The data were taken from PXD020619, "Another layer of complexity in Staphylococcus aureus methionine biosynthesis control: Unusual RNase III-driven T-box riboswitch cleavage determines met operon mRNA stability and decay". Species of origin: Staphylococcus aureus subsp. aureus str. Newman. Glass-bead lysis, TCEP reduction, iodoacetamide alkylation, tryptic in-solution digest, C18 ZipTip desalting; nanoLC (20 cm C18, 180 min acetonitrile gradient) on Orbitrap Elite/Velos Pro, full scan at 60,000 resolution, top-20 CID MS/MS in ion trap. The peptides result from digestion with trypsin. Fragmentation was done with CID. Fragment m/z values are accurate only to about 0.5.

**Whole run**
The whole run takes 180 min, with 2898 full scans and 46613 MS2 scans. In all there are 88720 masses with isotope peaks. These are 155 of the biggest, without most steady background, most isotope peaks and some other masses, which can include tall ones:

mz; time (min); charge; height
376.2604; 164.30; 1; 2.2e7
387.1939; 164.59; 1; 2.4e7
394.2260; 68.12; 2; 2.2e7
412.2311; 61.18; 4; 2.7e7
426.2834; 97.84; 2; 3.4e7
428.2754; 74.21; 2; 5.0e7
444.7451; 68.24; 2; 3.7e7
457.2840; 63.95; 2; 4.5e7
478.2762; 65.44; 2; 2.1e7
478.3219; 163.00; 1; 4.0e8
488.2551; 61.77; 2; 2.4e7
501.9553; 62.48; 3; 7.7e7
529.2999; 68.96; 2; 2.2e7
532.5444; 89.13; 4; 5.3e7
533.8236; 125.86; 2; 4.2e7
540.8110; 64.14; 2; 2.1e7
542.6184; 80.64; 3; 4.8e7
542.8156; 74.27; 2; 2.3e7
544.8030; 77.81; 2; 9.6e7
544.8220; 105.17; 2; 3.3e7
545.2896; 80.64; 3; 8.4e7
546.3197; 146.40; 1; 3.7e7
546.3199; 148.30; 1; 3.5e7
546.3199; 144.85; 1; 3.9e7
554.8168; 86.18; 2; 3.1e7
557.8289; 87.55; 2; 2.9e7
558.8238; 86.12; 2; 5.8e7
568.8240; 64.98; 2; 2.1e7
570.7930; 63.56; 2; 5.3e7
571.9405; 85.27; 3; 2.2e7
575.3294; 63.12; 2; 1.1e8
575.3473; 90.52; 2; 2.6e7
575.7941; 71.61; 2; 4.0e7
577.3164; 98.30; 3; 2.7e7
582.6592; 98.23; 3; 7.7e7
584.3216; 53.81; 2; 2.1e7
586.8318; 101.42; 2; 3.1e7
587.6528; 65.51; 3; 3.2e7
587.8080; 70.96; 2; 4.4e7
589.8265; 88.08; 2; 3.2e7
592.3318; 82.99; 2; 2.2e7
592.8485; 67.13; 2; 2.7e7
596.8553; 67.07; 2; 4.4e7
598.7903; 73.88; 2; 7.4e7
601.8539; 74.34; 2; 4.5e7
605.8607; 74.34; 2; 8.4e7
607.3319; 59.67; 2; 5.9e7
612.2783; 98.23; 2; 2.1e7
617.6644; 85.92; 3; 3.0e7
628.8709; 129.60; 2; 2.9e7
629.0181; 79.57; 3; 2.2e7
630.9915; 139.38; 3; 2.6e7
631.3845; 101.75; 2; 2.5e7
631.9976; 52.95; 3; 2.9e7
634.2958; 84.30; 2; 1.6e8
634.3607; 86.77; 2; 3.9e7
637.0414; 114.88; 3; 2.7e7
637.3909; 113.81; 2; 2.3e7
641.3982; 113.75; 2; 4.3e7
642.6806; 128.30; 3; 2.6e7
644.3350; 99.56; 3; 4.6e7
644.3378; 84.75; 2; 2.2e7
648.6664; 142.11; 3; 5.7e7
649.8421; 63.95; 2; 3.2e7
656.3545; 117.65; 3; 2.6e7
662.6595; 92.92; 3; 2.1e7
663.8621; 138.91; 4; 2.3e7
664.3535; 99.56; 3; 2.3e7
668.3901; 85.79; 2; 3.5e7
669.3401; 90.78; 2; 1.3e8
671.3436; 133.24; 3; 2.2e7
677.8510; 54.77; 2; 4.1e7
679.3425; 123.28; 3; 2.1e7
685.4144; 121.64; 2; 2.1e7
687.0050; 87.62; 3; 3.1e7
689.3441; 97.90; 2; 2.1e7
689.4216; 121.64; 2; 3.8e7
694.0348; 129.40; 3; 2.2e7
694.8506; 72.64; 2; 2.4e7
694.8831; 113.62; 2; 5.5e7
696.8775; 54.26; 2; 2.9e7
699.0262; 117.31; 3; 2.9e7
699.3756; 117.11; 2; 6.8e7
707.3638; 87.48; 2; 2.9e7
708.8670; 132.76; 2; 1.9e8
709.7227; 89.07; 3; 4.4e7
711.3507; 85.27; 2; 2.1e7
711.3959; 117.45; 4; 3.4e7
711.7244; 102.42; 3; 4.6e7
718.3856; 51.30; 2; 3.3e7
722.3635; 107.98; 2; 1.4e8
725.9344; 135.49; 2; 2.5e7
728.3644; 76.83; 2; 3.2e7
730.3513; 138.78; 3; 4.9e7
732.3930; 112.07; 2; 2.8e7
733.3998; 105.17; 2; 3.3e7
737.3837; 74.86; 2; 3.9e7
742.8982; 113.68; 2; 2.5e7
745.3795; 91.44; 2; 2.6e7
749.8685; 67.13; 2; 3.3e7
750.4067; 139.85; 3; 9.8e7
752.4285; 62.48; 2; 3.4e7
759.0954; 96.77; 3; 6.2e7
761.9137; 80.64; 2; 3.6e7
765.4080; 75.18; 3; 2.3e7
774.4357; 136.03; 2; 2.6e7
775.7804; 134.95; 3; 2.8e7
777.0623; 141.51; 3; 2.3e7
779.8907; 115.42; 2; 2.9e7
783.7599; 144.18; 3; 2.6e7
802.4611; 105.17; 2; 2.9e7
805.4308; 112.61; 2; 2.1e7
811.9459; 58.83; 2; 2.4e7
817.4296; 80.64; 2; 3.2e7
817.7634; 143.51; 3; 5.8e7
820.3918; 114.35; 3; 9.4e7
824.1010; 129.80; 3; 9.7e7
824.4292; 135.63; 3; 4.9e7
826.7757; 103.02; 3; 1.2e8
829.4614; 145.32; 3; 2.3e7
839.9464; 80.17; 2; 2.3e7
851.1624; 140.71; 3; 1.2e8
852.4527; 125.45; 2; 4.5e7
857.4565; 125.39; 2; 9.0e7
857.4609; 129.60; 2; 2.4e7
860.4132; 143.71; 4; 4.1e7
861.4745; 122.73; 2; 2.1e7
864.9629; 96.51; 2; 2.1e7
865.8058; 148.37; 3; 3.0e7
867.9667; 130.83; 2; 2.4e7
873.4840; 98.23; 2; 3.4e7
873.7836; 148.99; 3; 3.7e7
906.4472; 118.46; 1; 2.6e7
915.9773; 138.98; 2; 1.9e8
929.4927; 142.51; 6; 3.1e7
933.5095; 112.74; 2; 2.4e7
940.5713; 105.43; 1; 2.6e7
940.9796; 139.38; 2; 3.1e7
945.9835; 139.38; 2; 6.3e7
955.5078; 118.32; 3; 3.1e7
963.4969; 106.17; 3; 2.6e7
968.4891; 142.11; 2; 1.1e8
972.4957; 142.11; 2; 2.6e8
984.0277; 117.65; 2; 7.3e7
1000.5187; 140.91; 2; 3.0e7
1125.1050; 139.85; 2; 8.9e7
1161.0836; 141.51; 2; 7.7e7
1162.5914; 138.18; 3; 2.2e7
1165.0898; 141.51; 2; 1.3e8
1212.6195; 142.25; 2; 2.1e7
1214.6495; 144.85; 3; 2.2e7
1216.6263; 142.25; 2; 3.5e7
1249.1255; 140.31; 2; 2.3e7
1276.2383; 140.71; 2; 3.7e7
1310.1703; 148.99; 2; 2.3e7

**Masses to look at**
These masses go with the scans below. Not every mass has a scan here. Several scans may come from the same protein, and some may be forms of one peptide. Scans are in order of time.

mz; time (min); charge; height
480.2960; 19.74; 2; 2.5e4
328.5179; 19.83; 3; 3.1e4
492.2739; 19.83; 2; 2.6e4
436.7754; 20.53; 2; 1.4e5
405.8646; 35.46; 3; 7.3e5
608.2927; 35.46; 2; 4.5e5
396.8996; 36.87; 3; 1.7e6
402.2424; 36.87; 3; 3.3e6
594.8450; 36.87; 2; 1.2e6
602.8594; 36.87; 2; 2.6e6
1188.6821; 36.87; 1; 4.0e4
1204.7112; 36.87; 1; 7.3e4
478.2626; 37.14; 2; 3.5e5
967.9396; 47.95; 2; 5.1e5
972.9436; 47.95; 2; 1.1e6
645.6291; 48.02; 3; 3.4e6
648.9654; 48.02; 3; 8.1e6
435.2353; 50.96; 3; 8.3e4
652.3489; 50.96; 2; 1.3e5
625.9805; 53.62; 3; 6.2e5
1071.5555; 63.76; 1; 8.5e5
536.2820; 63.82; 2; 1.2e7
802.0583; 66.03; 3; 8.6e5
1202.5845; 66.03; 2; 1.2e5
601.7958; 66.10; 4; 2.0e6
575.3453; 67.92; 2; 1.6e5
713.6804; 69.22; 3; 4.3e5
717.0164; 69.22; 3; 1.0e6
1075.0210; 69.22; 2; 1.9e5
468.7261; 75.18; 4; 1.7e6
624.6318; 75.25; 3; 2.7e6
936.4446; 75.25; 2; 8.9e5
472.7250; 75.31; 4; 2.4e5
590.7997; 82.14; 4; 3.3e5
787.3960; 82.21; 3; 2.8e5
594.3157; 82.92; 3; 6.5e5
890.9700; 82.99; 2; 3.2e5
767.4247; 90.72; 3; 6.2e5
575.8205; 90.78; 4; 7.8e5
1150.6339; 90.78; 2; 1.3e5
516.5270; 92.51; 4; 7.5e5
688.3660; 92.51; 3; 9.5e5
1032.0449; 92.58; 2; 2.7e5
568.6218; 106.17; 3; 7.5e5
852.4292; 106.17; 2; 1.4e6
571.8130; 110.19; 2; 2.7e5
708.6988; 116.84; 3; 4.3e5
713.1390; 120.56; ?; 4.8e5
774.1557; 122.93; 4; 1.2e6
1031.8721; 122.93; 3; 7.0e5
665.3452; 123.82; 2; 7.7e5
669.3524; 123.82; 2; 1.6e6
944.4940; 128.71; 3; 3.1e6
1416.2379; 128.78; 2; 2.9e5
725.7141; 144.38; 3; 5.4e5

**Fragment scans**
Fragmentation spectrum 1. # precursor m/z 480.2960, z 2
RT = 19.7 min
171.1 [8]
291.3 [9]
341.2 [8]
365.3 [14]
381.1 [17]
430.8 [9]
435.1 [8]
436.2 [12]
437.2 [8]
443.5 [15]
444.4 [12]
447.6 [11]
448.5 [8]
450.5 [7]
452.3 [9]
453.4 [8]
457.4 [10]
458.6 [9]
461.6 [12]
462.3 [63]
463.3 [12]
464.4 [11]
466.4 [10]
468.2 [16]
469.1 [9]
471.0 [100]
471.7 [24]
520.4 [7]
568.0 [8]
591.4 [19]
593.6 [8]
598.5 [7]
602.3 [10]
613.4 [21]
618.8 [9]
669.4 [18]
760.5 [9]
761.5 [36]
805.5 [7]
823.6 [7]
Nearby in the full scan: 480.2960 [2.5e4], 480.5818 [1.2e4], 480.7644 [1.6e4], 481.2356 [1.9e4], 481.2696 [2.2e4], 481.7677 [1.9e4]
Peptide: VVGIAGGDK(+8)K(+8) (near certain, 99%)
From: Uncharacterized protein (NWMN_2091, A0A0H3KI57)
Fragment matches:
171.1 → a_2
291.3 → y_2
341.2 → a_4
430.8 → y_9²⁺
463.3 → y_4
471.0 → parent-H2O²⁺
520.4 → y_5
591.4 → y_6
669.4 → b_8
761.5 → y_8
805.5 → b_9

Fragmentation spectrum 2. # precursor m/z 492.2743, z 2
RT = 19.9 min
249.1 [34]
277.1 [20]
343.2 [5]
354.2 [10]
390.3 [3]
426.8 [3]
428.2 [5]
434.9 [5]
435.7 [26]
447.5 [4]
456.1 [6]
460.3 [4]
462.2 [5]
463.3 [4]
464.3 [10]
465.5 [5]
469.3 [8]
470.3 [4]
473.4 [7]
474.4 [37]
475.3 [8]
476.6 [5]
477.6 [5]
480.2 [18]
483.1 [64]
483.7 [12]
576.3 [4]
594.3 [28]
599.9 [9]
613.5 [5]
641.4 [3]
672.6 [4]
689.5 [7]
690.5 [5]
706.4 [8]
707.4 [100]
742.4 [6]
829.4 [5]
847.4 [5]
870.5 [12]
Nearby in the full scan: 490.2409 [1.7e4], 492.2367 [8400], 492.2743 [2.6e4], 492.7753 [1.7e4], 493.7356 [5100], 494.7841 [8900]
Peptide: LYINHTSK(+8) (near certain, 99%)
From: Uncharacterized protein (NWMN_0685, A0A0H3K7J3)
Fragment matches:
249.1 → a_2
277.1 → b_2
343.2 → y_3
354.2 → y_6²⁺
390.3 → b_3
435.7 → y_7²⁺
480.2 → y_4
483.1 → parent-H2O²⁺
576.3 → y_5-H2O
594.3 → y_5
641.4 → b_5
707.4 → y_6
742.4 → b_6
829.4 → b_7
870.5 → y_7

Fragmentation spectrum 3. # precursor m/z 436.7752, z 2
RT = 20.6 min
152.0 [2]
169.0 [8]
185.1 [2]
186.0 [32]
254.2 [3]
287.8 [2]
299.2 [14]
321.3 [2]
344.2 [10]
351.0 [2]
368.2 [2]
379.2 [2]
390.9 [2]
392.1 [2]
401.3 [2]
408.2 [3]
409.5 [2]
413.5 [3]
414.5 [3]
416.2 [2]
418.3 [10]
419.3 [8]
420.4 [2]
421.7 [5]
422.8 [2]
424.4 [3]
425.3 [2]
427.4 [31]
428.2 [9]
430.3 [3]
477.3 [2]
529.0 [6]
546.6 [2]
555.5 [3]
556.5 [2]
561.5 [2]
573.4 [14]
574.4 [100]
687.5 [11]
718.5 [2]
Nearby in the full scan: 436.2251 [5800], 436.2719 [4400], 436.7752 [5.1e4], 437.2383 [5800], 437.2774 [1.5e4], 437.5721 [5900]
Peptide: GQIPGVR(+10)K(+8) (near certain, 99%)
From: Small ribosomal subunit protein uS14B (rpsZ, A6QJ79)
Fragment matches:
169.0 → b_2-NH3
186.0 → b_2
287.8 → y_5²⁺
299.2 → b_3
321.3 → y_2
344.2 → y_6²⁺
368.2 → a_4
379.2 → b_4-NH3
408.2 → y_7²⁺
427.4 → parent-H2O²⁺
477.3 → y_4
574.4 → y_5
687.5 → y_6
718.5 → b_7

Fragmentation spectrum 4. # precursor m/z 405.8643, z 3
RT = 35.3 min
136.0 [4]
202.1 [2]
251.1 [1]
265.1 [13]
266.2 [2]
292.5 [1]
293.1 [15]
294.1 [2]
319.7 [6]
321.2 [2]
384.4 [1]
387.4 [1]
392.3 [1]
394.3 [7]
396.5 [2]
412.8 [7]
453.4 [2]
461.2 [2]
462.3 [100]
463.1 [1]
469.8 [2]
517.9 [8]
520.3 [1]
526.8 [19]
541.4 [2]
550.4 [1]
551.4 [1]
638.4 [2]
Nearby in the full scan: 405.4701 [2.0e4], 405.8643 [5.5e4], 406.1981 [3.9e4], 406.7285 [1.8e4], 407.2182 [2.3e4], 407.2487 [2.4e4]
Peptide: YEVGEGMEK(+8)R(+10) (near certain, 99%)
From: Elongation factor Ts (tsf, P64054)
Fragment matches:
265.1 → a_2
293.1 → b_2
319.7 → y_5²⁺
321.2 → y_2
412.8 → y_7²⁺
462.3 → y_8²⁺
517.9 → y_9-H2O²⁺
526.8 → y_9²⁺

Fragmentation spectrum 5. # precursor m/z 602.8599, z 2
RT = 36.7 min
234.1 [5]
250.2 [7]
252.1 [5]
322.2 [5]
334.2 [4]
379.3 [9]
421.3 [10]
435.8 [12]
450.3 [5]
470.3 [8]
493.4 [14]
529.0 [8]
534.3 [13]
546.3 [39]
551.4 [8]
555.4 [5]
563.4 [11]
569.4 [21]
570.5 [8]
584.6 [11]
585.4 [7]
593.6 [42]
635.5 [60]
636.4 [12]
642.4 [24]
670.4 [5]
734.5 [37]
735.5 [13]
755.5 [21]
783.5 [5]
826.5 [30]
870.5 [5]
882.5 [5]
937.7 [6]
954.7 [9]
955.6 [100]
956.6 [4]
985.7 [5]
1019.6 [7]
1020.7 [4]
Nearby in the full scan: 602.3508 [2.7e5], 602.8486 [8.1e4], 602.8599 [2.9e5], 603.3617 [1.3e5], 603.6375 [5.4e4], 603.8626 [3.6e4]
Peptide: IK(+8)EAISTIGEK(+8) (near certain, 99%)
From: Elongation factor Ts (tsf, P64054)
Fragment matches:
250.2 → b_2
379.3 → b_3
450.3 → b_4
546.3 → y_10²⁺
555.4 → y_5
563.4 → b_5
593.6 → parent-H2O²⁺
642.4 → y_6
734.5 → b_7-NH3
735.5 → b_7-NH3+i
755.5 → y_7
826.5 → y_8
937.7 → y_9-H2O
955.6 → y_9
956.6 → y_9+i

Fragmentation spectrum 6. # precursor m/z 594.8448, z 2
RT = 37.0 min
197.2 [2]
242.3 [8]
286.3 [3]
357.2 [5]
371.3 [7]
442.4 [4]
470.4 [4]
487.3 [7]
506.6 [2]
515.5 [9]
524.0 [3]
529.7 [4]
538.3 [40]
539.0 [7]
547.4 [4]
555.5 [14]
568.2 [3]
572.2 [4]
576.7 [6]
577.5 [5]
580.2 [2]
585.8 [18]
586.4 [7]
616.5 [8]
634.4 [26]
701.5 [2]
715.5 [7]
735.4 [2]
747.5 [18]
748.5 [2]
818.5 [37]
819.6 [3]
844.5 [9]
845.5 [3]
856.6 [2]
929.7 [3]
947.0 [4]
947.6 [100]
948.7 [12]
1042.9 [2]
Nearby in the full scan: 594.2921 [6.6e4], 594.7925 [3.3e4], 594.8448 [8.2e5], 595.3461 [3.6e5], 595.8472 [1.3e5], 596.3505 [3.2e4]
Peptide: IKEAISTIGEK (near certain, 99%)
From: Elongation factor Ts (tsf, P64054)
Fragment matches:
242.3 → b_2
371.3 → b_3
442.4 → b_4
538.3 → y_10²⁺
547.4 → y_5
555.5 → b_5
585.8 → parent-H2O²⁺
616.5 → y_6-H2O
634.4 → y_6
715.5 → a_7
747.5 → y_7
748.5 → y_7+i
818.5 → y_8
819.6 → y_8+i
856.6 → b_8
929.7 → y_9-H2O
947.6 → y_9
948.7 → y_9+i

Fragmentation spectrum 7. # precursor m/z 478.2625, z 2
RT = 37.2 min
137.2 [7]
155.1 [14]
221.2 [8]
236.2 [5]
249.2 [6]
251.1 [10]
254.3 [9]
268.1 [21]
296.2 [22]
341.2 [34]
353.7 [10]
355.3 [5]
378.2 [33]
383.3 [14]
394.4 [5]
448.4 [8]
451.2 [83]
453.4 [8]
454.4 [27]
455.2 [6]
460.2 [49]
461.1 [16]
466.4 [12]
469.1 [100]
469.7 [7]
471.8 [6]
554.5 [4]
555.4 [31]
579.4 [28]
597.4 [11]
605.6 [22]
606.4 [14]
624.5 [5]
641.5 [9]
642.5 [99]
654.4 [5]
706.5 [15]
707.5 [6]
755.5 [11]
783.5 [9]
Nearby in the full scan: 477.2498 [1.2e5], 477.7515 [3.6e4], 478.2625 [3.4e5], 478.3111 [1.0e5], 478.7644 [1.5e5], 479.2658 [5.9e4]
Compared with scan 5, this peptide measures about 249.19 Da lighter. Shared peaks include that scan's y_5, y_6 and y_7.
Peptide: EAISTIGEK(+8) (near certain, 99%)
From: Elongation factor Ts (tsf, P64054)
Fragment matches:
137.2 → y_1-H2O
155.1 → y_1
296.2 → b_3-H2O
341.2 → y_3
378.2 → y_7²⁺
383.3 → b_4-H2O
454.4 → y_4
455.2 → y_4+i
469.1 → parent-H2O²⁺
555.4 → y_5
597.4 → b_6-H2O
624.5 → y_6-H2O
642.5 → y_6
654.4 → b_7-H2O
755.5 → y_7
783.5 → b_8-H2O

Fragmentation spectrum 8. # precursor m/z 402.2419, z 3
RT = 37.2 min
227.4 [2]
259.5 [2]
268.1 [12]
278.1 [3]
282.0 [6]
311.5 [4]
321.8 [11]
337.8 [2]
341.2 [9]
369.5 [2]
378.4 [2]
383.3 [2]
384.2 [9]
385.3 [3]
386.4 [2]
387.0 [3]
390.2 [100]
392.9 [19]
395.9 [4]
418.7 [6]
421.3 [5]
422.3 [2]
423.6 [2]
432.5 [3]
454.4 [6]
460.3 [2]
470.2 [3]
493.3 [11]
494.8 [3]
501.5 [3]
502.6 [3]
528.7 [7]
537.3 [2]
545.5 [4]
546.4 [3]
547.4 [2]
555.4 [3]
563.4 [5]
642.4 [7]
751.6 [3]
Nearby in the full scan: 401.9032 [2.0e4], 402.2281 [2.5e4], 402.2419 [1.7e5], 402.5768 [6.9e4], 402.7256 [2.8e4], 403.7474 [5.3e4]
Same neutral mass as scan 5, in a different charge state. Recurring here: scan 5's b_5, y_5 and y_6.
Peptide: IK(+8)EAISTIGEK(+8) (near certain, 99%)
From: Elongation factor Ts (tsf, P64054)
Fragment matches:
321.8 → y_6²⁺
341.2 → y_3
378.4 → y_7²⁺
454.4 → y_4
555.4 → y_5
563.4 → b_5
642.4 → y_6
751.6 → b_7

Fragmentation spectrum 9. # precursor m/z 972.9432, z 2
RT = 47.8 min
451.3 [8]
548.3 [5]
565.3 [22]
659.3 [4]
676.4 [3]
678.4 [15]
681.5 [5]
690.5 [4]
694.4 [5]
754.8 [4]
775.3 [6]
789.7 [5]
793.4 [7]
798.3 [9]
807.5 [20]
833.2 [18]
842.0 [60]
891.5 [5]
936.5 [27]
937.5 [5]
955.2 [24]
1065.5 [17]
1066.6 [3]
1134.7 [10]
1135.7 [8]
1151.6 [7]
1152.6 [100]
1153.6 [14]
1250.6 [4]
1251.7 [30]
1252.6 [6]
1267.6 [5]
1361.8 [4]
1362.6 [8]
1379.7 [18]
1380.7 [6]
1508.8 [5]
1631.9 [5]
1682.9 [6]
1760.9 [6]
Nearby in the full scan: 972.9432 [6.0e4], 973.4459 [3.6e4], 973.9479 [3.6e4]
Peptide: YVSSEQVSEEEINHER(+10) (near certain, 99%)
From: Elongation factor Ts (tsf, P64054)
Fragment matches:
451.3 → y_3
565.3 → y_4
676.4 → b_6-H2O
678.4 → y_5
681.5 → y_11-H2O²⁺
690.5 → y_11²⁺
694.4 → b_6
775.3 → b_7-H2O
793.4 → b_7
798.3 → y_13²⁺
807.5 → y_6
833.2 → y_14-H2O²⁺
842.0 → y_14²⁺
891.5 → y_15²⁺
936.5 → y_7
937.5 → y_7+i
1065.5 → y_8
1066.6 → y_8+i
1134.7 → y_9-H2O
1135.7 → y_9-H2O+i
1152.6 → y_9
1153.6 → y_9+i
1250.6 → b_11-NH3
1251.7 → y_10
1252.6 → y_10+i
1267.6 → b_11
1361.8 → y_11-H2O
1379.7 → y_11
1380.7 → b_12
1508.8 → y_12
1631.9 → b_14
1682.9 → y_14
1760.9 → b_15

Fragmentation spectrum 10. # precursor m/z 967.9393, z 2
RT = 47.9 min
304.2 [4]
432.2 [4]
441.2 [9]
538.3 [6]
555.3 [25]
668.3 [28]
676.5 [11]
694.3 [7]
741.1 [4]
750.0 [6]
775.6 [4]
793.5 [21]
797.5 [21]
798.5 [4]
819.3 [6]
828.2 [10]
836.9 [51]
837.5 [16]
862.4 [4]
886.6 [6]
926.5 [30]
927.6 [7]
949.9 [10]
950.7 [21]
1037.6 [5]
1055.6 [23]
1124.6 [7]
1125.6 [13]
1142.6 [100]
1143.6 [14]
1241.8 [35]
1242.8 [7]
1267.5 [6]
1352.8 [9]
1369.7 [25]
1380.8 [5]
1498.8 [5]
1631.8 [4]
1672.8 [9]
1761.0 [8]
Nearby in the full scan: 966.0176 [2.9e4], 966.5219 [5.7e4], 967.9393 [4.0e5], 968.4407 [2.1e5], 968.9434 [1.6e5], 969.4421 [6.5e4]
Against scan 9, the neutral mass is about 10.01 Da lighter. The peaks in common include that scan's b_6, b_7, b_11, b_12, b_14 and b_15. Moved by the same mass: that scan's y_3 to 441.2, y_4 to 555.3, y_5 to 668.3, y_6 to 797.5, y_7 to 926.5.
Peptide: YVSSEQVSEEEINHER (near certain, 99%)
From: Elongation factor Ts (tsf, P64054)
Fragment matches:
304.2 → y_2
441.2 → y_3
555.3 → y_4
668.3 → y_5
676.5 → y_11-H2O²⁺ or b_6-H2O
694.3 → b_6
741.1 → y_12-H2O²⁺
750.0 → y_12²⁺
775.6 → b_7-H2O
793.5 → b_7
797.5 → y_6
798.5 → y_6+i
828.2 → y_14-H2O²⁺
836.9 → y_14²⁺
862.4 → b_8-H2O
886.6 → y_15²⁺
926.5 → y_7
927.6 → y_7+i
1037.6 → y_8-H2O
1055.6 → y_8
1124.6 → y_9-H2O
1125.6 → y_9-NH3
1142.6 → y_9
1143.6 → y_9+i
1241.8 → y_10
1242.8 → y_10+i
1267.5 → b_11
1369.7 → y_11
1380.8 → b_12
1498.8 → y_12
1631.8 → b_14
1672.8 → y_14
1761.0 → b_15

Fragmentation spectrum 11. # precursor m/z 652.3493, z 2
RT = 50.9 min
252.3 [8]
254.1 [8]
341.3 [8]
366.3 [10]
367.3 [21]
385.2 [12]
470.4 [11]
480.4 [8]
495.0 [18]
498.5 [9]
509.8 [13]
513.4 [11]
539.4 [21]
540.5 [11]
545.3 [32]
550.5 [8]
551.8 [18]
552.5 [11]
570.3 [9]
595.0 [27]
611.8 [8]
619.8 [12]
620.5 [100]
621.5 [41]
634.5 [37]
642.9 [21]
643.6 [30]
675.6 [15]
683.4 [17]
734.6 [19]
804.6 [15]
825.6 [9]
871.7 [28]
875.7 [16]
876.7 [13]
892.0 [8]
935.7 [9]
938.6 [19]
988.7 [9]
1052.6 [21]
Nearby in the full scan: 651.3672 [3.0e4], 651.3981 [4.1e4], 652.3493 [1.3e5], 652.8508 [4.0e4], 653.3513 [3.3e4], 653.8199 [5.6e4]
Peptide: DVAM(ox)HIAAINPK(+8) (near certain, 99%)
From: Elongation factor Ts (tsf, P64054)
Fragment matches:
252.3 → y_2
366.3 → y_3
509.8 → y_9²⁺
545.3 → y_10²⁺
550.5 → y_5
570.3 → b_5
595.0 → y_11²⁺
621.5 → y_6
643.6 → parent-H2O²⁺
683.4 → b_6
734.6 → y_7
825.6 → b_8
871.7 → y_8
938.6 → b_9
1052.6 → b_10

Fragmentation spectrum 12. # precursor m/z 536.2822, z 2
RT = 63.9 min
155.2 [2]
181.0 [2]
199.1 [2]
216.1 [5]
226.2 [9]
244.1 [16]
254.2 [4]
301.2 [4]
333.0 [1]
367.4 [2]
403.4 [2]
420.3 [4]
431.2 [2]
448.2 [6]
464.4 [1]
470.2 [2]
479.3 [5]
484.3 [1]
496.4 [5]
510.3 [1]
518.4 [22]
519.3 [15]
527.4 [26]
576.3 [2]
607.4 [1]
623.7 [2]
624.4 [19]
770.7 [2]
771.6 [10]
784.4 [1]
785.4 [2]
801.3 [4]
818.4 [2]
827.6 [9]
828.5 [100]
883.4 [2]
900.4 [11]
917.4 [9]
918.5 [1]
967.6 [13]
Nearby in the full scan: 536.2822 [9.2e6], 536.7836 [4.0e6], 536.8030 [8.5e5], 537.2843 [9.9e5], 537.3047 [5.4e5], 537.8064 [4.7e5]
Peptide: NEGFQELVK(+8) (near certain, 99%)
From: Elongation factor Ts (tsf, P64054)
Fragment matches:
155.2 → y_1
216.1 → a_2
226.2 → b_2-H2O
244.1 → b_2
254.2 → y_2
301.2 → b_3
420.3 → a_4
448.2 → b_4
496.4 → y_4
527.4 → parent-H2O²⁺
576.3 → b_5
624.4 → y_5
771.6 → y_6
801.3 → b_7-NH3
818.4 → b_7
828.5 → y_7
900.4 → b_8-NH3
917.4 → b_8
918.5 → b_8+i

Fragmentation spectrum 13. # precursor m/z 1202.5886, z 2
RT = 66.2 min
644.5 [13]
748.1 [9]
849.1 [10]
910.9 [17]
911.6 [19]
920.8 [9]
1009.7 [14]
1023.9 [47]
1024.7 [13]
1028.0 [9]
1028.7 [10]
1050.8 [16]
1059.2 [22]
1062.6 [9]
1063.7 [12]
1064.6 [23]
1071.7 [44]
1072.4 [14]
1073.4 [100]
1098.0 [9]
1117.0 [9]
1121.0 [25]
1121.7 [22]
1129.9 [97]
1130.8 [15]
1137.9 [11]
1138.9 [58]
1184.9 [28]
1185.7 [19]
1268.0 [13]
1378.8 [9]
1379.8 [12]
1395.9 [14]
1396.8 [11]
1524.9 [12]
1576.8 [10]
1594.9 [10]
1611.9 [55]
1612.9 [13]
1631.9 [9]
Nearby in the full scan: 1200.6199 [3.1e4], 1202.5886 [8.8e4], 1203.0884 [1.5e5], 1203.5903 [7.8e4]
Relative to scan 10, the neutral mass is about 469.30 Da heavier. Recurring here: that scan's b_14. Moved by the same mass: that scan's y_3 to 910.9 (y_7 here), y_5 to 1137.9 (y_9 here), y_7 to 1395.9 (y_11 here), y_8 to 1524.9 (y_12 here), y_9 to 1611.9 (y_13 here).
Peptide: YVSSEQVSEEEINHEREVLK (near certain, 99%)
From: Elongation factor Ts (tsf, P64054)
Fragment matches:
644.5 → y_5
910.9 → y_7
1009.7 → b_9
1023.9 → b_17²⁺
1071.7 → y_18²⁺
1073.4 → b_18²⁺
1129.9 → b_19²⁺
1137.9 → y_9
1138.9 → b_10
1395.9 → y_11
1396.8 → y_11+i
1524.9 → y_12
1594.9 → y_13-NH3
1611.9 → y_13
1612.9 → y_13+i
1631.9 → b_14

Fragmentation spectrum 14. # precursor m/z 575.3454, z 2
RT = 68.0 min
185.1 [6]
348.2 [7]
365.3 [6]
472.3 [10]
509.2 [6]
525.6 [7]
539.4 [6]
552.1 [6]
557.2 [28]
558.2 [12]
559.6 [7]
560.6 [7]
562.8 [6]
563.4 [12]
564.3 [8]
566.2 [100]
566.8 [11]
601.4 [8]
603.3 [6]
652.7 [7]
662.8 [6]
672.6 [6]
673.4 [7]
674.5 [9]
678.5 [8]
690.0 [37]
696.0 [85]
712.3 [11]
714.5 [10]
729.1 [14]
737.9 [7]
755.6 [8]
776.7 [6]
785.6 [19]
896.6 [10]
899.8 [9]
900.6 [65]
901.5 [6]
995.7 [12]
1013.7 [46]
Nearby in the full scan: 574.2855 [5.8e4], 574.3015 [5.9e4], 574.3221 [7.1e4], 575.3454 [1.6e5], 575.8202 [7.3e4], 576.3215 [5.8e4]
Peptide: K(+8)IDAIEFAVK(+8) (near certain, 99%)
From: Putative pyruvate, phosphate dikinase regulatory protein (NWMN_1466, A6QHA6) (or a close relative)
Fragment matches:
348.2 → b_3-NH3
365.3 → b_3
472.3 → y_4
566.2 → parent-H2O²⁺
601.4 → y_5
678.5 → b_6
714.5 → y_6
785.6 → y_7
896.6 → b_8
900.6 → y_8
901.5 → y_8+i
995.7 → b_9
1013.7 → y_9

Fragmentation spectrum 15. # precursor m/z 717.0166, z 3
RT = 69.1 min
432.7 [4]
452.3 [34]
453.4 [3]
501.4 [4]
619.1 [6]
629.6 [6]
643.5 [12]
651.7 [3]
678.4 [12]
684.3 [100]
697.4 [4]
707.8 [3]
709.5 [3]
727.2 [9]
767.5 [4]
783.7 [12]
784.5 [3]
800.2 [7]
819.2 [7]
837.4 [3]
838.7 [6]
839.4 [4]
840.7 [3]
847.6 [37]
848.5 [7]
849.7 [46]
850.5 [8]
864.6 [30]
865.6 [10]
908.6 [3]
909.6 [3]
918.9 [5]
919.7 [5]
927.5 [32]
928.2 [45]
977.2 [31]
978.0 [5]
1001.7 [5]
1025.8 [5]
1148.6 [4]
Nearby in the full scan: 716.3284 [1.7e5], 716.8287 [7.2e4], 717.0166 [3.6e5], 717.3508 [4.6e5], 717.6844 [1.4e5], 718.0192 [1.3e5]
Peptide: VPVC(cam)GAISSYNHPEADIGPR(+10) (near certain, 99%)
From: Uncharacterized protein (NWMN_2091, A0A0H3KI57)
Fragment matches:
452.3 → y_4
453.4 → y_4+i
501.4 → y_9²⁺
643.5 → b_12²⁺
678.4 → y_19-H2O³⁺ or y_19-NH3³⁺
684.3 → y_19³⁺
697.4 → b_7
727.2 → y_13²⁺
767.5 → y_7
783.7 → y_14²⁺
819.2 → y_15²⁺
847.6 → y_16²⁺
849.7 → b_16²⁺
864.6 → y_8
865.6 → y_8+i
927.5 → y_17²⁺
977.2 → y_18²⁺
1001.7 → y_9
1025.8 → y_19²⁺
1148.6 → b_11

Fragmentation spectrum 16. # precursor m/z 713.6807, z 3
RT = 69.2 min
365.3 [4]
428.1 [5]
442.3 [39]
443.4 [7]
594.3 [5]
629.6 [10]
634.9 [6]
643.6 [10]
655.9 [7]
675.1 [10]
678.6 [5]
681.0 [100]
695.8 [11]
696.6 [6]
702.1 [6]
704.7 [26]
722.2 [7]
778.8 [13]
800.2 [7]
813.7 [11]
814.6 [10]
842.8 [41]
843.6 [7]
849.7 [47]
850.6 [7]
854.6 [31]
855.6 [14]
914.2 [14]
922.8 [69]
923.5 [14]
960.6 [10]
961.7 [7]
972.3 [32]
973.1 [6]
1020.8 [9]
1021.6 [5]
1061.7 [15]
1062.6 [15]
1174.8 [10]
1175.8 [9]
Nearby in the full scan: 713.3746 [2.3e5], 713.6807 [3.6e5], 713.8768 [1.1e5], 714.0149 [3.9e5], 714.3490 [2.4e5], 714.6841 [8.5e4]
Compared with scan 15, the neutral mass is about 10.01 Da lighter. Shared peaks include that scan's b_12²⁺ and b_16²⁺. Moved by the same mass, divided by the ion's charge: that scan's y_4 to 442.3, y_8 to 854.6, y_13²⁺ to 722.2, y_14²⁺ to 778.8, y_16²⁺ to 842.8.
Peptide: VPVC(cam)GAISSYNHPEADIGPR (near certain, 99%)
From: Uncharacterized protein (NWMN_2091, A0A0H3KI57)
Fragment matches:
442.3 → y_4
443.4 → y_4+i
643.6 → b_12²⁺
678.6 → y_12²⁺
681.0 → y_19³⁺
722.2 → y_13²⁺
778.8 → y_14²⁺
813.7 → y_15²⁺
842.8 → y_16²⁺
849.7 → b_16²⁺
854.6 → y_8
855.6 → y_8+i
922.8 → y_17²⁺
972.3 → y_18²⁺
1020.8 → y_19²⁺

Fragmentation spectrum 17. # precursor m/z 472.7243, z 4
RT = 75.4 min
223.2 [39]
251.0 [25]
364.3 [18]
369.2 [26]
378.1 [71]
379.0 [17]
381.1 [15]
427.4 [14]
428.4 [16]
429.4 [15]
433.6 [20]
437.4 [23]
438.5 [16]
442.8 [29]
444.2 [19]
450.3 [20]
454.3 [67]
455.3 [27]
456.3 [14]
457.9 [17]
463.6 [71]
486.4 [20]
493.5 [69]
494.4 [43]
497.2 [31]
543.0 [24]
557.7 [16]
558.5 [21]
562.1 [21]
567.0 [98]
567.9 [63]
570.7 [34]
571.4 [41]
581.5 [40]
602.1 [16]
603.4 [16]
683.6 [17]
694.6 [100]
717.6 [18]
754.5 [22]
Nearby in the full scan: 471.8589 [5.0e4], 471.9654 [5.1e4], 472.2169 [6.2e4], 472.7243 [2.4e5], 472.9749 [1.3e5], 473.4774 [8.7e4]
Peptide: no confident match

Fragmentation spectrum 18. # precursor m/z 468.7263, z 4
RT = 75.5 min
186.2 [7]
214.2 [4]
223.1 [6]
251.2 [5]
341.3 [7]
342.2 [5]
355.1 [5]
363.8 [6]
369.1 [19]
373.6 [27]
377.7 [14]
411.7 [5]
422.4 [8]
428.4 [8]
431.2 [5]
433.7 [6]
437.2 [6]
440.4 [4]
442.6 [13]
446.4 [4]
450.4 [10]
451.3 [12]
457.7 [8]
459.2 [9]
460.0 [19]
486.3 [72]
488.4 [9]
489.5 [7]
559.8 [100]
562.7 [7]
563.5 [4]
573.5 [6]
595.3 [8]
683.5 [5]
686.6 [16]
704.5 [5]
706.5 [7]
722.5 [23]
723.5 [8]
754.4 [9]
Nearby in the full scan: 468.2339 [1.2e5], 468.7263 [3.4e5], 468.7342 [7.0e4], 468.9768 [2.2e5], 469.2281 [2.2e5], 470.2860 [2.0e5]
Peptide: TK(+8)TDNDAFGAYLHMGGR(+10) (very likely, 90%)
From: Elongation factor Ts (tsf, P64054)
Fragment matches:
373.6 → y_10³⁺
377.7 → b_7²⁺
422.4 → y_7²⁺
437.2 → b_4-NH3
451.3 → b_8²⁺
457.7 → y_8²⁺
486.3 → y_9²⁺
559.8 → y_10²⁺
595.3 → y_11²⁺
754.4 → b_7

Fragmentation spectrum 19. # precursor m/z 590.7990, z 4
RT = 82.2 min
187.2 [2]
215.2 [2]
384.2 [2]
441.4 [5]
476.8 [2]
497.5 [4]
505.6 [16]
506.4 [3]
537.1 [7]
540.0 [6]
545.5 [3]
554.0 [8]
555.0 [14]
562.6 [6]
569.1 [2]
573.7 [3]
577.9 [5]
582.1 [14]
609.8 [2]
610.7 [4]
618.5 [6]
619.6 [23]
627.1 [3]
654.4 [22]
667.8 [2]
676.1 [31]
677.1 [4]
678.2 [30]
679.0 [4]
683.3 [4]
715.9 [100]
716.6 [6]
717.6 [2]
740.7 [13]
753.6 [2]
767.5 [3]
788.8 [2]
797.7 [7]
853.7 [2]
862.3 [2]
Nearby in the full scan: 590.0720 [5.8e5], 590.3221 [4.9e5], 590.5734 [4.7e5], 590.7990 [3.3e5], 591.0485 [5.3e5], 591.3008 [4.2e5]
Peptide: FR(+10)PINENELEVGAFK(+8)DVNHN (near certain, 99%)
From: Uncharacterized protein (NWMN_0685, A0A0H3K7J3)
Fragment matches:
384.2 → y_3
476.8 → y_8²⁺
505.6 → b_8²⁺ or y_9²⁺
555.0 → y_10²⁺
619.6 → y_11²⁺
676.1 → y_12²⁺
740.7 → y_13²⁺ or b_13²⁺
767.5 → b_6
797.7 → y_14²⁺

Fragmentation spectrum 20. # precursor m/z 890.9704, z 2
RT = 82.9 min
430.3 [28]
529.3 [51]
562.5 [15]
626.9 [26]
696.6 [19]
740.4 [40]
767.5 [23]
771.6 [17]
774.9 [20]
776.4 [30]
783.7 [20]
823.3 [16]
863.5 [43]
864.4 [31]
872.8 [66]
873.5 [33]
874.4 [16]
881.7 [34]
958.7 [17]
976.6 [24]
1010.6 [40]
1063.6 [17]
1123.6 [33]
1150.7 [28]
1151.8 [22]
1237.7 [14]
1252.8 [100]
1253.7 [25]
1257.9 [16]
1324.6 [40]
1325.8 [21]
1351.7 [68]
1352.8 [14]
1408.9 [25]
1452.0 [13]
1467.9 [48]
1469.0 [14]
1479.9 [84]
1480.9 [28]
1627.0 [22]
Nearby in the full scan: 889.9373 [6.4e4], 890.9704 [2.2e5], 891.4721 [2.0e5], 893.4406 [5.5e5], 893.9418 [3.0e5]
Peptide: FR(+10)PINENELEVGAFK(+8) (near certain, 99%)
From: Uncharacterized protein (NWMN_0685, A0A0H3K7J3)
Fragment matches:
430.3 → y_4
529.3 → y_5
562.5 → b_9²⁺
626.9 → b_10²⁺
767.5 → b_6
771.6 → y_7
863.5 → b_7-H2O
881.7 → b_7
1010.6 → b_8
1123.6 → b_9
1252.8 → b_10
1253.7 → b_10+i
1257.9 → y_11
1351.7 → b_11
1352.8 → b_11+i
1408.9 → b_12
1467.9 → y_13
1469.0 → y_13+i
1479.9 → b_13
1480.9 → b_13+i
1627.0 → b_14

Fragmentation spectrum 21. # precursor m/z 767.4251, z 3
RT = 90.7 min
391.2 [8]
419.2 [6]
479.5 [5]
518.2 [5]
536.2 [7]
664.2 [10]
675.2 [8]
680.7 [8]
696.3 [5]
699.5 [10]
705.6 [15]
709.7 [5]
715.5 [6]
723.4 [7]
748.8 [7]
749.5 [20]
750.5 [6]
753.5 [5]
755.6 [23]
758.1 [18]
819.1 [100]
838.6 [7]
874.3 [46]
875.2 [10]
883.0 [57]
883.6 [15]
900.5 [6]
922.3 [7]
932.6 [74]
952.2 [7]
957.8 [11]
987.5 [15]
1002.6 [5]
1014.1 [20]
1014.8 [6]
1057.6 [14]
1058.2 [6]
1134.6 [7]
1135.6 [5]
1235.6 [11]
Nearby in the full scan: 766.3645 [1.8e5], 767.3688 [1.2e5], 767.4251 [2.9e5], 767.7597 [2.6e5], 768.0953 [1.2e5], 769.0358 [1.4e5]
Peptide: ADSYVQPFEIGK(+8)PIVSHVVAK(+8) (very likely, 90%)
From: Uncharacterized protein (NWMN_2091, A0A0H3KI57)
Fragment matches:
419.2 → b_4-H2O
479.5 → y_9²⁺
518.2 → b_5-H2O
536.2 → b_5
664.2 → b_6
699.5 → y_19-H2O³⁺
705.6 → y_19³⁺
819.1 → y_15²⁺
874.3 → y_16-H2O²⁺ or y_16-NH3²⁺
883.0 → y_16²⁺
932.6 → y_17²⁺
957.8 → y_9
1014.1 → y_18²⁺
1057.6 → y_19²⁺

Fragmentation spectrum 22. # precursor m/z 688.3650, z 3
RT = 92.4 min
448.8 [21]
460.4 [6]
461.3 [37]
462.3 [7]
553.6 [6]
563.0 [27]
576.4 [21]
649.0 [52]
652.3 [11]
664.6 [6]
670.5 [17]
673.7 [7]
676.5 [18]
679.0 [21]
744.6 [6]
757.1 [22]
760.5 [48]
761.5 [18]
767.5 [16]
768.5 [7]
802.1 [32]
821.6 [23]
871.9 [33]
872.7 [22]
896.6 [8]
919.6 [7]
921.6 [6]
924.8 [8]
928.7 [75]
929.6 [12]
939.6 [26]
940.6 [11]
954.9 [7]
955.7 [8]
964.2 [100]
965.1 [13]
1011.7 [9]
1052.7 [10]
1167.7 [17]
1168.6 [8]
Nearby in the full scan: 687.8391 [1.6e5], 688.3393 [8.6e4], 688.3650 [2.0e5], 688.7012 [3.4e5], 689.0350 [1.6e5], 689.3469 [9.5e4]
Peptide: K(+8)ALTETDGDIDK(+8)AIDYLR(+10) (near certain, 99%)
From: Elongation factor Ts (tsf, P64054)
Fragment matches:
448.8 → y_7²⁺
461.3 → y_3
462.3 → y_3+i
563.0 → y_9²⁺
576.4 → y_4
649.0 → y_11²⁺
652.3 → b_12²⁺ or b_6
679.0 → b_13-H2O²⁺
744.6 → b_14²⁺
757.1 → y_13²⁺
760.5 → y_6
761.5 → y_6+i
767.5 → b_7
768.5 → b_7+i
802.1 → b_15²⁺
821.6 → y_14²⁺
871.9 → y_15²⁺
896.6 → y_7
919.6 → y_16-H2O²⁺
921.6 → b_9-H2O
928.7 → y_16²⁺
939.6 → b_9
940.6 → b_9+i
964.2 → y_17²⁺
1011.7 → y_8
1052.7 → b_10
1167.7 → b_11
1168.6 → b_11+i

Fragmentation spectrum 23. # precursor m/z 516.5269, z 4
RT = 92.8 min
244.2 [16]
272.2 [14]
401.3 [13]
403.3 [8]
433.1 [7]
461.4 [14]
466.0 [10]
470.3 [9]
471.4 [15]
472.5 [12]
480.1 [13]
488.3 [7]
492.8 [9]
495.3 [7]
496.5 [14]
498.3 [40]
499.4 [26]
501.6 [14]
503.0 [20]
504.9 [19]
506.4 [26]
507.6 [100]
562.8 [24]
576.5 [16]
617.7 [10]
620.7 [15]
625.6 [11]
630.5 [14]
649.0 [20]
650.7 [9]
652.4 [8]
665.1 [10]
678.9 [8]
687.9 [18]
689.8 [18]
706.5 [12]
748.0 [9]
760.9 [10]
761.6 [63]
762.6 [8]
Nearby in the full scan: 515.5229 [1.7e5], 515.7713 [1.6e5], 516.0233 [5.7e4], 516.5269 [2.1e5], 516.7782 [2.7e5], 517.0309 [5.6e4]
The same neutral mass as scan 22, at another charge and at about the same time. The peaks in common include scan 22's y_3, y_4, y_9²⁺ and y_11²⁺.
Peptide: K(+8)ALTETDGDIDK(+8)AIDYLR(+10) (near certain, 99%)
From: Elongation factor Ts (tsf, P64054)
Fragment matches:
433.1 → y_11³⁺
461.4 → y_3
470.3 → b_9²⁺
562.8 → y_9²⁺
576.5 → y_4
620.7 → y_10²⁺
649.0 → y_11²⁺
678.9 → b_13-H2O²⁺
687.9 → b_13²⁺
706.5 → y_12²⁺

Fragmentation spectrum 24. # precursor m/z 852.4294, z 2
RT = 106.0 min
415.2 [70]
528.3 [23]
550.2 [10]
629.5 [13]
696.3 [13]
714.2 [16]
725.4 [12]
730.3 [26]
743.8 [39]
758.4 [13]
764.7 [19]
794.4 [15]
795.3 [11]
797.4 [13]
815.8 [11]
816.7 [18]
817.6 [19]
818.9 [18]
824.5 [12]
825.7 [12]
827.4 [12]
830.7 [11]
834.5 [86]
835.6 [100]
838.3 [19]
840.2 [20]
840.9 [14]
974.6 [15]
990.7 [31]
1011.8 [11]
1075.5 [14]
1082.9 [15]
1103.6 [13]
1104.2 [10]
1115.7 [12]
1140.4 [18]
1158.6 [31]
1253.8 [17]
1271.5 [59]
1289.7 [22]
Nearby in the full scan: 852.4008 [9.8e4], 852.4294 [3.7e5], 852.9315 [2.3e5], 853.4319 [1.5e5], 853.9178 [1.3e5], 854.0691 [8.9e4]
Peptide: AETVEALMETTLPNGK (very likely, 90%)
From: Elongation factor Ts (tsf, P64054)
Fragment matches:
415.2 → y_4
528.3 → y_5
629.5 → y_6
696.3 → b_7-H2O
714.2 → b_7
730.3 → y_7
827.4 → b_8-H2O
974.6 → b_9
990.7 → y_9
1075.5 → b_10
1103.6 → y_10
1158.6 → b_11-H2O
1271.5 → b_12-H2O
1289.7 → b_12

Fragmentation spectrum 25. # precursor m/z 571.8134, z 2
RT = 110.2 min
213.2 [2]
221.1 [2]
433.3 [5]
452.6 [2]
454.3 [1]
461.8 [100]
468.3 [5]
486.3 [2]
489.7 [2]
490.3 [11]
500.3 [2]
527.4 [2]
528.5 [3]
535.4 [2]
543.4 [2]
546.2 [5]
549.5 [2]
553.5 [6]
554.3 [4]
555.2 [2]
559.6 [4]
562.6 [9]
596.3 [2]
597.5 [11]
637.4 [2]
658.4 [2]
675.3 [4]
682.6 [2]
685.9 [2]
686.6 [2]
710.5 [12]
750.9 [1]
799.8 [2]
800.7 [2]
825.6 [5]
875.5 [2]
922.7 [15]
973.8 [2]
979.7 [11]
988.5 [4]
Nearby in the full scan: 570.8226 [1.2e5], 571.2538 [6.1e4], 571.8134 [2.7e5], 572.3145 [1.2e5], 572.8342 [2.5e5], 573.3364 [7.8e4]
Peptide: YGPDLESLLK(+8) (toss-up, 50%) / YGPDIESLLK(+8) (toss-up, 50%)
Mass alone cannot separate the I and L versions.
From: Uncharacterized protein (NWMN_0685, A0A0H3K7J3)
Fragment matches (top candidate):
221.1 → b_2
433.3 → b_4
461.8 → y_8²⁺
468.3 → y_4
490.3 → y_9²⁺
562.6 → parent-H2O²⁺
597.5 → y_5
675.3 → b_6
710.5 → y_6
825.6 → y_7
875.5 → b_8
922.7 → y_8
979.7 → y_9
988.5 → b_9

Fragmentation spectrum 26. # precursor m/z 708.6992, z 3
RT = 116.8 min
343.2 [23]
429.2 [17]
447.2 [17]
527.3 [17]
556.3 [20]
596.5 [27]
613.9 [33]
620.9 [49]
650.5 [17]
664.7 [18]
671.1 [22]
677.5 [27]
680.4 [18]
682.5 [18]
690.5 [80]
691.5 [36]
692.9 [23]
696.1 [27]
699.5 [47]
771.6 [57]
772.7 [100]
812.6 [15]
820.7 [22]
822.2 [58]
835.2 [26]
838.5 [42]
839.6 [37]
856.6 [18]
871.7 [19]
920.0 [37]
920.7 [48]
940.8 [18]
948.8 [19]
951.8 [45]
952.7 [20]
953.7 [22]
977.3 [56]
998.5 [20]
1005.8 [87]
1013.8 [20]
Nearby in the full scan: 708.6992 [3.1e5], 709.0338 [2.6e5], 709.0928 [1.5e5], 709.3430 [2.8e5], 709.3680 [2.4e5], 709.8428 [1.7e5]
Peptide: no reliable match

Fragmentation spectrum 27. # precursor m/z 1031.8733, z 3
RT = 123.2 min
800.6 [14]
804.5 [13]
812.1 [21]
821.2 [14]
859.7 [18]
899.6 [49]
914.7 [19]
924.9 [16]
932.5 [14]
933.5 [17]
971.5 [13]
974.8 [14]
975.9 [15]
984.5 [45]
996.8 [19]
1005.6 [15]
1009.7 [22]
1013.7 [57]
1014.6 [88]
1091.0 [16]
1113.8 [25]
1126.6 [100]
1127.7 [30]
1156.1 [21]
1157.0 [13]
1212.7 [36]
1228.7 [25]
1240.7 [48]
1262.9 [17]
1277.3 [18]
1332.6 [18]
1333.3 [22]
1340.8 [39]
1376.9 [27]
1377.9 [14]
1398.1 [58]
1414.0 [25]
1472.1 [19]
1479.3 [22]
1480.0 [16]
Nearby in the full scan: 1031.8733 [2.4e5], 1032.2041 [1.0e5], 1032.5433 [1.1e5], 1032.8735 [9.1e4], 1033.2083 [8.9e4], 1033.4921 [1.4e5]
Peptide: K(+8)YLQEIC(cam)AVDQDFVK(+8)NPDVTVEAFLK(+8) (near certain, 99%)
From: Elongation factor Ts (tsf, P64054)
Fragment matches:
812.1 → y_14²⁺
859.7 → b_14²⁺
914.7 → y_8
932.5 → y_24³⁺
933.5 → y_16²⁺
984.5 → b_16²⁺
1014.6 → b_8
1113.8 → b_9
1126.6 → y_10
1127.7 → y_10+i
1156.1 → y_20²⁺
1212.7 → y_21²⁺
1228.7 → b_10
1240.7 → y_11
1277.3 → y_22²⁺
1376.9 → y_12
1377.9 → y_12+i
1398.1 → y_24²⁺
1414.0 → b_24²⁺
1479.3 → y_25²⁺

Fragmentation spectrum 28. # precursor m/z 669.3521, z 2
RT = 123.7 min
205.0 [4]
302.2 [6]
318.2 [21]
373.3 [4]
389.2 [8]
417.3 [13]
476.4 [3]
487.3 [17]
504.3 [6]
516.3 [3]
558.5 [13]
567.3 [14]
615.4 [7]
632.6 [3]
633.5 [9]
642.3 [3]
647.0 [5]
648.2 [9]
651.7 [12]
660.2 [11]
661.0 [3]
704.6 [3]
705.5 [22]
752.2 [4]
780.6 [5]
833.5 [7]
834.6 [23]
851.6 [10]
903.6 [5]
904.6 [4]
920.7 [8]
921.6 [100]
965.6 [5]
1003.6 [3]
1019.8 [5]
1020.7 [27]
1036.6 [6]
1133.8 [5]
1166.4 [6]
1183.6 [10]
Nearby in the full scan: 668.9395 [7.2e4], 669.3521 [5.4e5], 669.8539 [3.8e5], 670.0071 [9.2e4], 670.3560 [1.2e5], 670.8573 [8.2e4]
Peptide: GFLVSEFANAFK(+8) (near certain, 99%)
From: Uncharacterized protein (NWMN_2091, A0A0H3KI57)
Fragment matches:
302.2 → y_2
318.2 → b_3
373.3 → y_3
389.2 → a_4
417.3 → b_4
476.4 → a_5
487.3 → y_4
504.3 → b_5
558.5 → y_5
567.3 → y_10²⁺
615.4 → b_6-H2O
633.5 → b_6
660.2 → parent-H2O²⁺
705.5 → y_6
780.6 → b_7
833.5 → b_8-H2O
834.6 → y_7
851.6 → b_8
903.6 → y_8-H2O
921.6 → y_8
965.6 → b_9
1003.6 → y_9-NH3
1020.7 → y_9
1036.6 → b_10
1133.8 → y_10
1183.6 → b_11

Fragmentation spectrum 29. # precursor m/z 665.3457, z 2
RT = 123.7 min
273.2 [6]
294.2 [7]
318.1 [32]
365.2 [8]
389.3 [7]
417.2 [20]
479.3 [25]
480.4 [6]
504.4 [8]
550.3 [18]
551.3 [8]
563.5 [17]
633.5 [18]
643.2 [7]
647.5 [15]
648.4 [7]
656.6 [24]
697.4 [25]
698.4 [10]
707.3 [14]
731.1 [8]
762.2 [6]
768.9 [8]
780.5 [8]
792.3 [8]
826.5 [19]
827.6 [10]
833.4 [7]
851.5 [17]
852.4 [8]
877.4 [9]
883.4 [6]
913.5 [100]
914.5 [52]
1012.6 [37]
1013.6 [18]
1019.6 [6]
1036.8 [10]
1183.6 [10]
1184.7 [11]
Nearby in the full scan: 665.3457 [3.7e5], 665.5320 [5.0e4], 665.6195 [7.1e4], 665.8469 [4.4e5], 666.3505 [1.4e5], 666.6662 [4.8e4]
Compared with scan 28, this peptide measures about 8.01 Da lighter. Shared peaks include scan 28's b_3, b_4, b_5, b_6, b_7, b_8 and b_11. Moved by the same mass: that scan's y_2 to 294.2, y_3 to 365.2, y_4 to 479.3, y_5 to 550.3, y_6 to 697.4.
Peptide: GFLVSEFANAFK (near certain, 99%)
From: Uncharacterized protein (NWMN_2091, A0A0H3KI57)
Fragment matches:
294.2 → y_2
318.1 → b_3
365.2 → y_3
389.3 → a_4
417.2 → b_4
479.3 → y_4
480.4 → y_4+i
504.4 → b_5
550.3 → y_5
551.3 → y_5+i
563.5 → y_10²⁺
633.5 → b_6
656.6 → parent-H2O²⁺
697.4 → y_6
698.4 → y_6+i
780.5 → b_7
826.5 → y_7
827.6 → y_7+i
833.4 → b_8-H2O
851.5 → b_8
852.4 → b_8+i
913.5 → y_8
914.5 → y_8+i
1012.6 → y_9
1013.6 → y_9+i
1019.6 → b_10-NH3
1183.6 → b_11

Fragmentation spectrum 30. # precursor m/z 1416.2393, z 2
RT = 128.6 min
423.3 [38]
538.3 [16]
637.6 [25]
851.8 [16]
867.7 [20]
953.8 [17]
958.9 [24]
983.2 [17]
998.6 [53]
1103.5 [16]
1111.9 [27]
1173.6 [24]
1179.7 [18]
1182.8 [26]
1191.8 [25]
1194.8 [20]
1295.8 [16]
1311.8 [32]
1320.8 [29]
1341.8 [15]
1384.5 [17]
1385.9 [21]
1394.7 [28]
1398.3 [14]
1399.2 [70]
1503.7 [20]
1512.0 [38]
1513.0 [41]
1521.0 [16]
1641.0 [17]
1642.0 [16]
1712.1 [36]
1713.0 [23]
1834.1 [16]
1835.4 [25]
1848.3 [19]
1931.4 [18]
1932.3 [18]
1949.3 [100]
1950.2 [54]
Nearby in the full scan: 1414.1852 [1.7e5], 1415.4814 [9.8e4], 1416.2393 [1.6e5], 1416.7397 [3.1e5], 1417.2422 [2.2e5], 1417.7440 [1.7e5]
Peptide: EIANQVLDTK(+8)AETVEALMETTLPNGK(+8) (very likely, 90%)
From: Elongation factor Ts (tsf, P64054)
Fragment matches:
423.3 → y_4
538.3 → b_5-H2O
637.6 → y_6
867.7 → y_8
983.2 → b_18²⁺
998.6 → y_9
1111.9 → y_10
1182.8 → y_11
1191.8 → b_11
1311.8 → y_12
1320.8 → b_12
1512.0 → y_14
1513.0 → y_14+i
1521.0 → b_14
1641.0 → y_15
1642.0 → y_15+i
1712.1 → y_16
1713.0 → y_16+i
1834.1 → b_17
1848.3 → y_17
1949.3 → y_18
1950.2 → y_18+i

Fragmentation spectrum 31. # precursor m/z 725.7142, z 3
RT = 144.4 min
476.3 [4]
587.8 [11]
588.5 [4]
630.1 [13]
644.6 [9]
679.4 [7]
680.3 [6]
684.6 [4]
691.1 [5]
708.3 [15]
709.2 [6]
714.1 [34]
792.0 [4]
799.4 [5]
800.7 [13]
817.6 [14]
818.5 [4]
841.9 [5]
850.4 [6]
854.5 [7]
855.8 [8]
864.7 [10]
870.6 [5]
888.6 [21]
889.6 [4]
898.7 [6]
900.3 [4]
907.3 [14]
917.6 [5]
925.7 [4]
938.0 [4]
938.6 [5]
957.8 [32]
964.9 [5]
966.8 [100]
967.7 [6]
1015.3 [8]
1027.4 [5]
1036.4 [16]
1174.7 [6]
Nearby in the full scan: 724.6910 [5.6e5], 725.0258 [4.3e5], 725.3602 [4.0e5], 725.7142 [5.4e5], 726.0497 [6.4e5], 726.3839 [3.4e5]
Peptide: NEGFQELVKEIANQVLDTK (near certain, 99%)
From: Elongation factor Ts (tsf, P64054)
Fragment matches:
476.3 → y_4
587.8 → b_10²⁺
630.1 → y_11²⁺
644.6 → b_11²⁺
800.7 → y_14²⁺
817.6 → y_7
855.8 → y_15-H2O²⁺
864.7 → y_15²⁺
870.6 → y_8-H2O
888.6 → y_8
889.6 → y_8+i
907.3 → b_16²⁺
917.6 → b_8
938.0 → y_16²⁺
957.8 → y_17-H2O²⁺
964.9 → b_17²⁺
966.8 → y_17²⁺
1015.3 → b_18²⁺
1174.7 → b_10

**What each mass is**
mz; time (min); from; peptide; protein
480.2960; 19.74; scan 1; VVGIAGGDK(+8)K(+8); Uncharacterized protein (A0A0H3KI57)
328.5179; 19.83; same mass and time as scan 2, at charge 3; LYINHTSK(+8); Uncharacterized protein (A0A0H3K7J3)
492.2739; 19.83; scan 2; LYINHTSK(+8); Uncharacterized protein (A0A0H3K7J3)
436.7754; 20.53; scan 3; GQIPGVR(+10)K(+8); rpsZ
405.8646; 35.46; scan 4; YEVGEGMEK(+8)R(+10); tsf
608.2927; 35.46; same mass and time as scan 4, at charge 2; YEVGEGMEK(+8)R(+10); tsf
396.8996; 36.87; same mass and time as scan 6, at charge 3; IKEAISTIGEK; tsf
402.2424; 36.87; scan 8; IK(+8)EAISTIGEK(+8); tsf
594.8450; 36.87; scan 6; IKEAISTIGEK; tsf
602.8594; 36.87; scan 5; IK(+8)EAISTIGEK(+8); tsf
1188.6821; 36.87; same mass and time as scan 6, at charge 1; IKEAISTIGEK; tsf
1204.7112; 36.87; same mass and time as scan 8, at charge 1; IK(+8)EAISTIGEK(+8); tsf
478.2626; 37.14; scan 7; EAISTIGEK(+8); tsf
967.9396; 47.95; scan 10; YVSSEQVSEEEINHER; tsf
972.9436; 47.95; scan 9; YVSSEQVSEEEINHER(+10); tsf
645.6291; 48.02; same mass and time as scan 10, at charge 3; YVSSEQVSEEEINHER; tsf
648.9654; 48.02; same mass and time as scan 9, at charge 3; YVSSEQVSEEEINHER(+10); tsf
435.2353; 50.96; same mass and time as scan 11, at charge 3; DVAM(ox)HIAAINPK(+8); tsf
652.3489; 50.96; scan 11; DVAM(ox)HIAAINPK(+8); tsf
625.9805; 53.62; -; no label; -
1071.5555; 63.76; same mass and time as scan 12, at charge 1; NEGFQELVK(+8); tsf
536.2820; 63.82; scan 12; NEGFQELVK(+8); tsf
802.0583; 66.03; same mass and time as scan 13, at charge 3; YVSSEQVSEEEINHEREVLK; tsf
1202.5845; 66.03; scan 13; YVSSEQVSEEEINHEREVLK; tsf
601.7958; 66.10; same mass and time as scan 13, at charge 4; YVSSEQVSEEEINHEREVLK; tsf
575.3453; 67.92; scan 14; K(+8)IDAIEFAVK(+8); NWMN_1466 (or a close relative)
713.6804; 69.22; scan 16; VPVC(cam)GAISSYNHPEADIGPR; Uncharacterized protein (A0A0H3KI57)
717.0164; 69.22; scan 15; VPVC(cam)GAISSYNHPEADIGPR(+10); Uncharacterized protein (A0A0H3KI57)
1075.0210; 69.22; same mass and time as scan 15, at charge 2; VPVC(cam)GAISSYNHPEADIGPR(+10); Uncharacterized protein (A0A0H3KI57)
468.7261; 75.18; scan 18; TK(+8)TDNDAFGAYLHMGGR(+10); tsf
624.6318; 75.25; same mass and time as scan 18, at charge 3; TK(+8)TDNDAFGAYLHMGGR(+10); tsf
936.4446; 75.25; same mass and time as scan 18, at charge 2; TK(+8)TDNDAFGAYLHMGGR(+10); tsf
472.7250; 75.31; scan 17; no label; -
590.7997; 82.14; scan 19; FR(+10)PINENELEVGAFK(+8)DVNHN; Uncharacterized protein (A0A0H3K7J3)
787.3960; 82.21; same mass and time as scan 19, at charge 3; FR(+10)PINENELEVGAFK(+8)DVNHN; Uncharacterized protein (A0A0H3K7J3)
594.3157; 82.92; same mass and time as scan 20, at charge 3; FR(+10)PINENELEVGAFK(+8); Uncharacterized protein (A0A0H3K7J3)
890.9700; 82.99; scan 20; FR(+10)PINENELEVGAFK(+8); Uncharacterized protein (A0A0H3K7J3)
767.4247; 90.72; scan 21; ADSYVQPFEIGK(+8)PIVSHVVAK(+8); Uncharacterized protein (A0A0H3KI57)
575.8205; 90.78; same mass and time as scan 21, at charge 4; ADSYVQPFEIGK(+8)PIVSHVVAK(+8); Uncharacterized protein (A0A0H3KI57)
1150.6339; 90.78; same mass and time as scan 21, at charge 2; ADSYVQPFEIGK(+8)PIVSHVVAK(+8); Uncharacterized protein (A0A0H3KI57)
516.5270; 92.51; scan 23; K(+8)ALTETDGDIDK(+8)AIDYLR(+10); tsf
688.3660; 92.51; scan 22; K(+8)ALTETDGDIDK(+8)AIDYLR(+10); tsf
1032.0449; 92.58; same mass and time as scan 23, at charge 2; K(+8)ALTETDGDIDK(+8)AIDYLR(+10); tsf
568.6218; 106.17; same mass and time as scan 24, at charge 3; AETVEALMETTLPNGK; tsf
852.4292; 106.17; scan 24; AETVEALMETTLPNGK; tsf
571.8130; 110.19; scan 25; YGPDLESLLK(+8) (I or L uncertain); Uncharacterized protein (A0A0H3K7J3)
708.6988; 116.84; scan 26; no label; -
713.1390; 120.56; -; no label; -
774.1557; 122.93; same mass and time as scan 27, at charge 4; K(+8)YLQEIC(cam)AVDQDFVK(+8)NPDVTVEAFLK(+8); tsf
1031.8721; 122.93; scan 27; K(+8)YLQEIC(cam)AVDQDFVK(+8)NPDVTVEAFLK(+8); tsf
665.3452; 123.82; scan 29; GFLVSEFANAFK; Uncharacterized protein (A0A0H3KI57)
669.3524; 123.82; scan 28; GFLVSEFANAFK(+8); Uncharacterized protein (A0A0H3KI57)
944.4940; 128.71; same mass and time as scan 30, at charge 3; EIANQVLDTK(+8)AETVEALMETTLPNGK(+8); tsf
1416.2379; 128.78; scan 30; EIANQVLDTK(+8)AETVEALMETTLPNGK(+8); tsf
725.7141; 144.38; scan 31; NEGFQELVKEIANQVLDTK; tsf

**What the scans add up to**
- Scans 1, 15, 16, 21, 28 and 29: 4 peptides of Uncharacterized protein (NWMN_2091, A0A0H3KI57). These scans cover residues 56-76, 172-181, 239-258 and 272-283 of its 333 residues.
- Scans 2, 19, 20 and 25: 4 peptides of Uncharacterized protein (NWMN_0685, A0A0H3K7J3). These scans cover residues 105-114, 153-160 and 217-236 of its 236 residues.
- Scans 4, 5, 6, 7, 8, 9, 10, 11, 12, 13, 18, 22, 23, 24, 27, 30 and 31: 13 peptides of Elongation factor Ts (tsf, P64054). These scans cover residues 25-42, 86-120, 126-136, 146-162, 180-211, 234-259 and 271-280 of its 293 residues.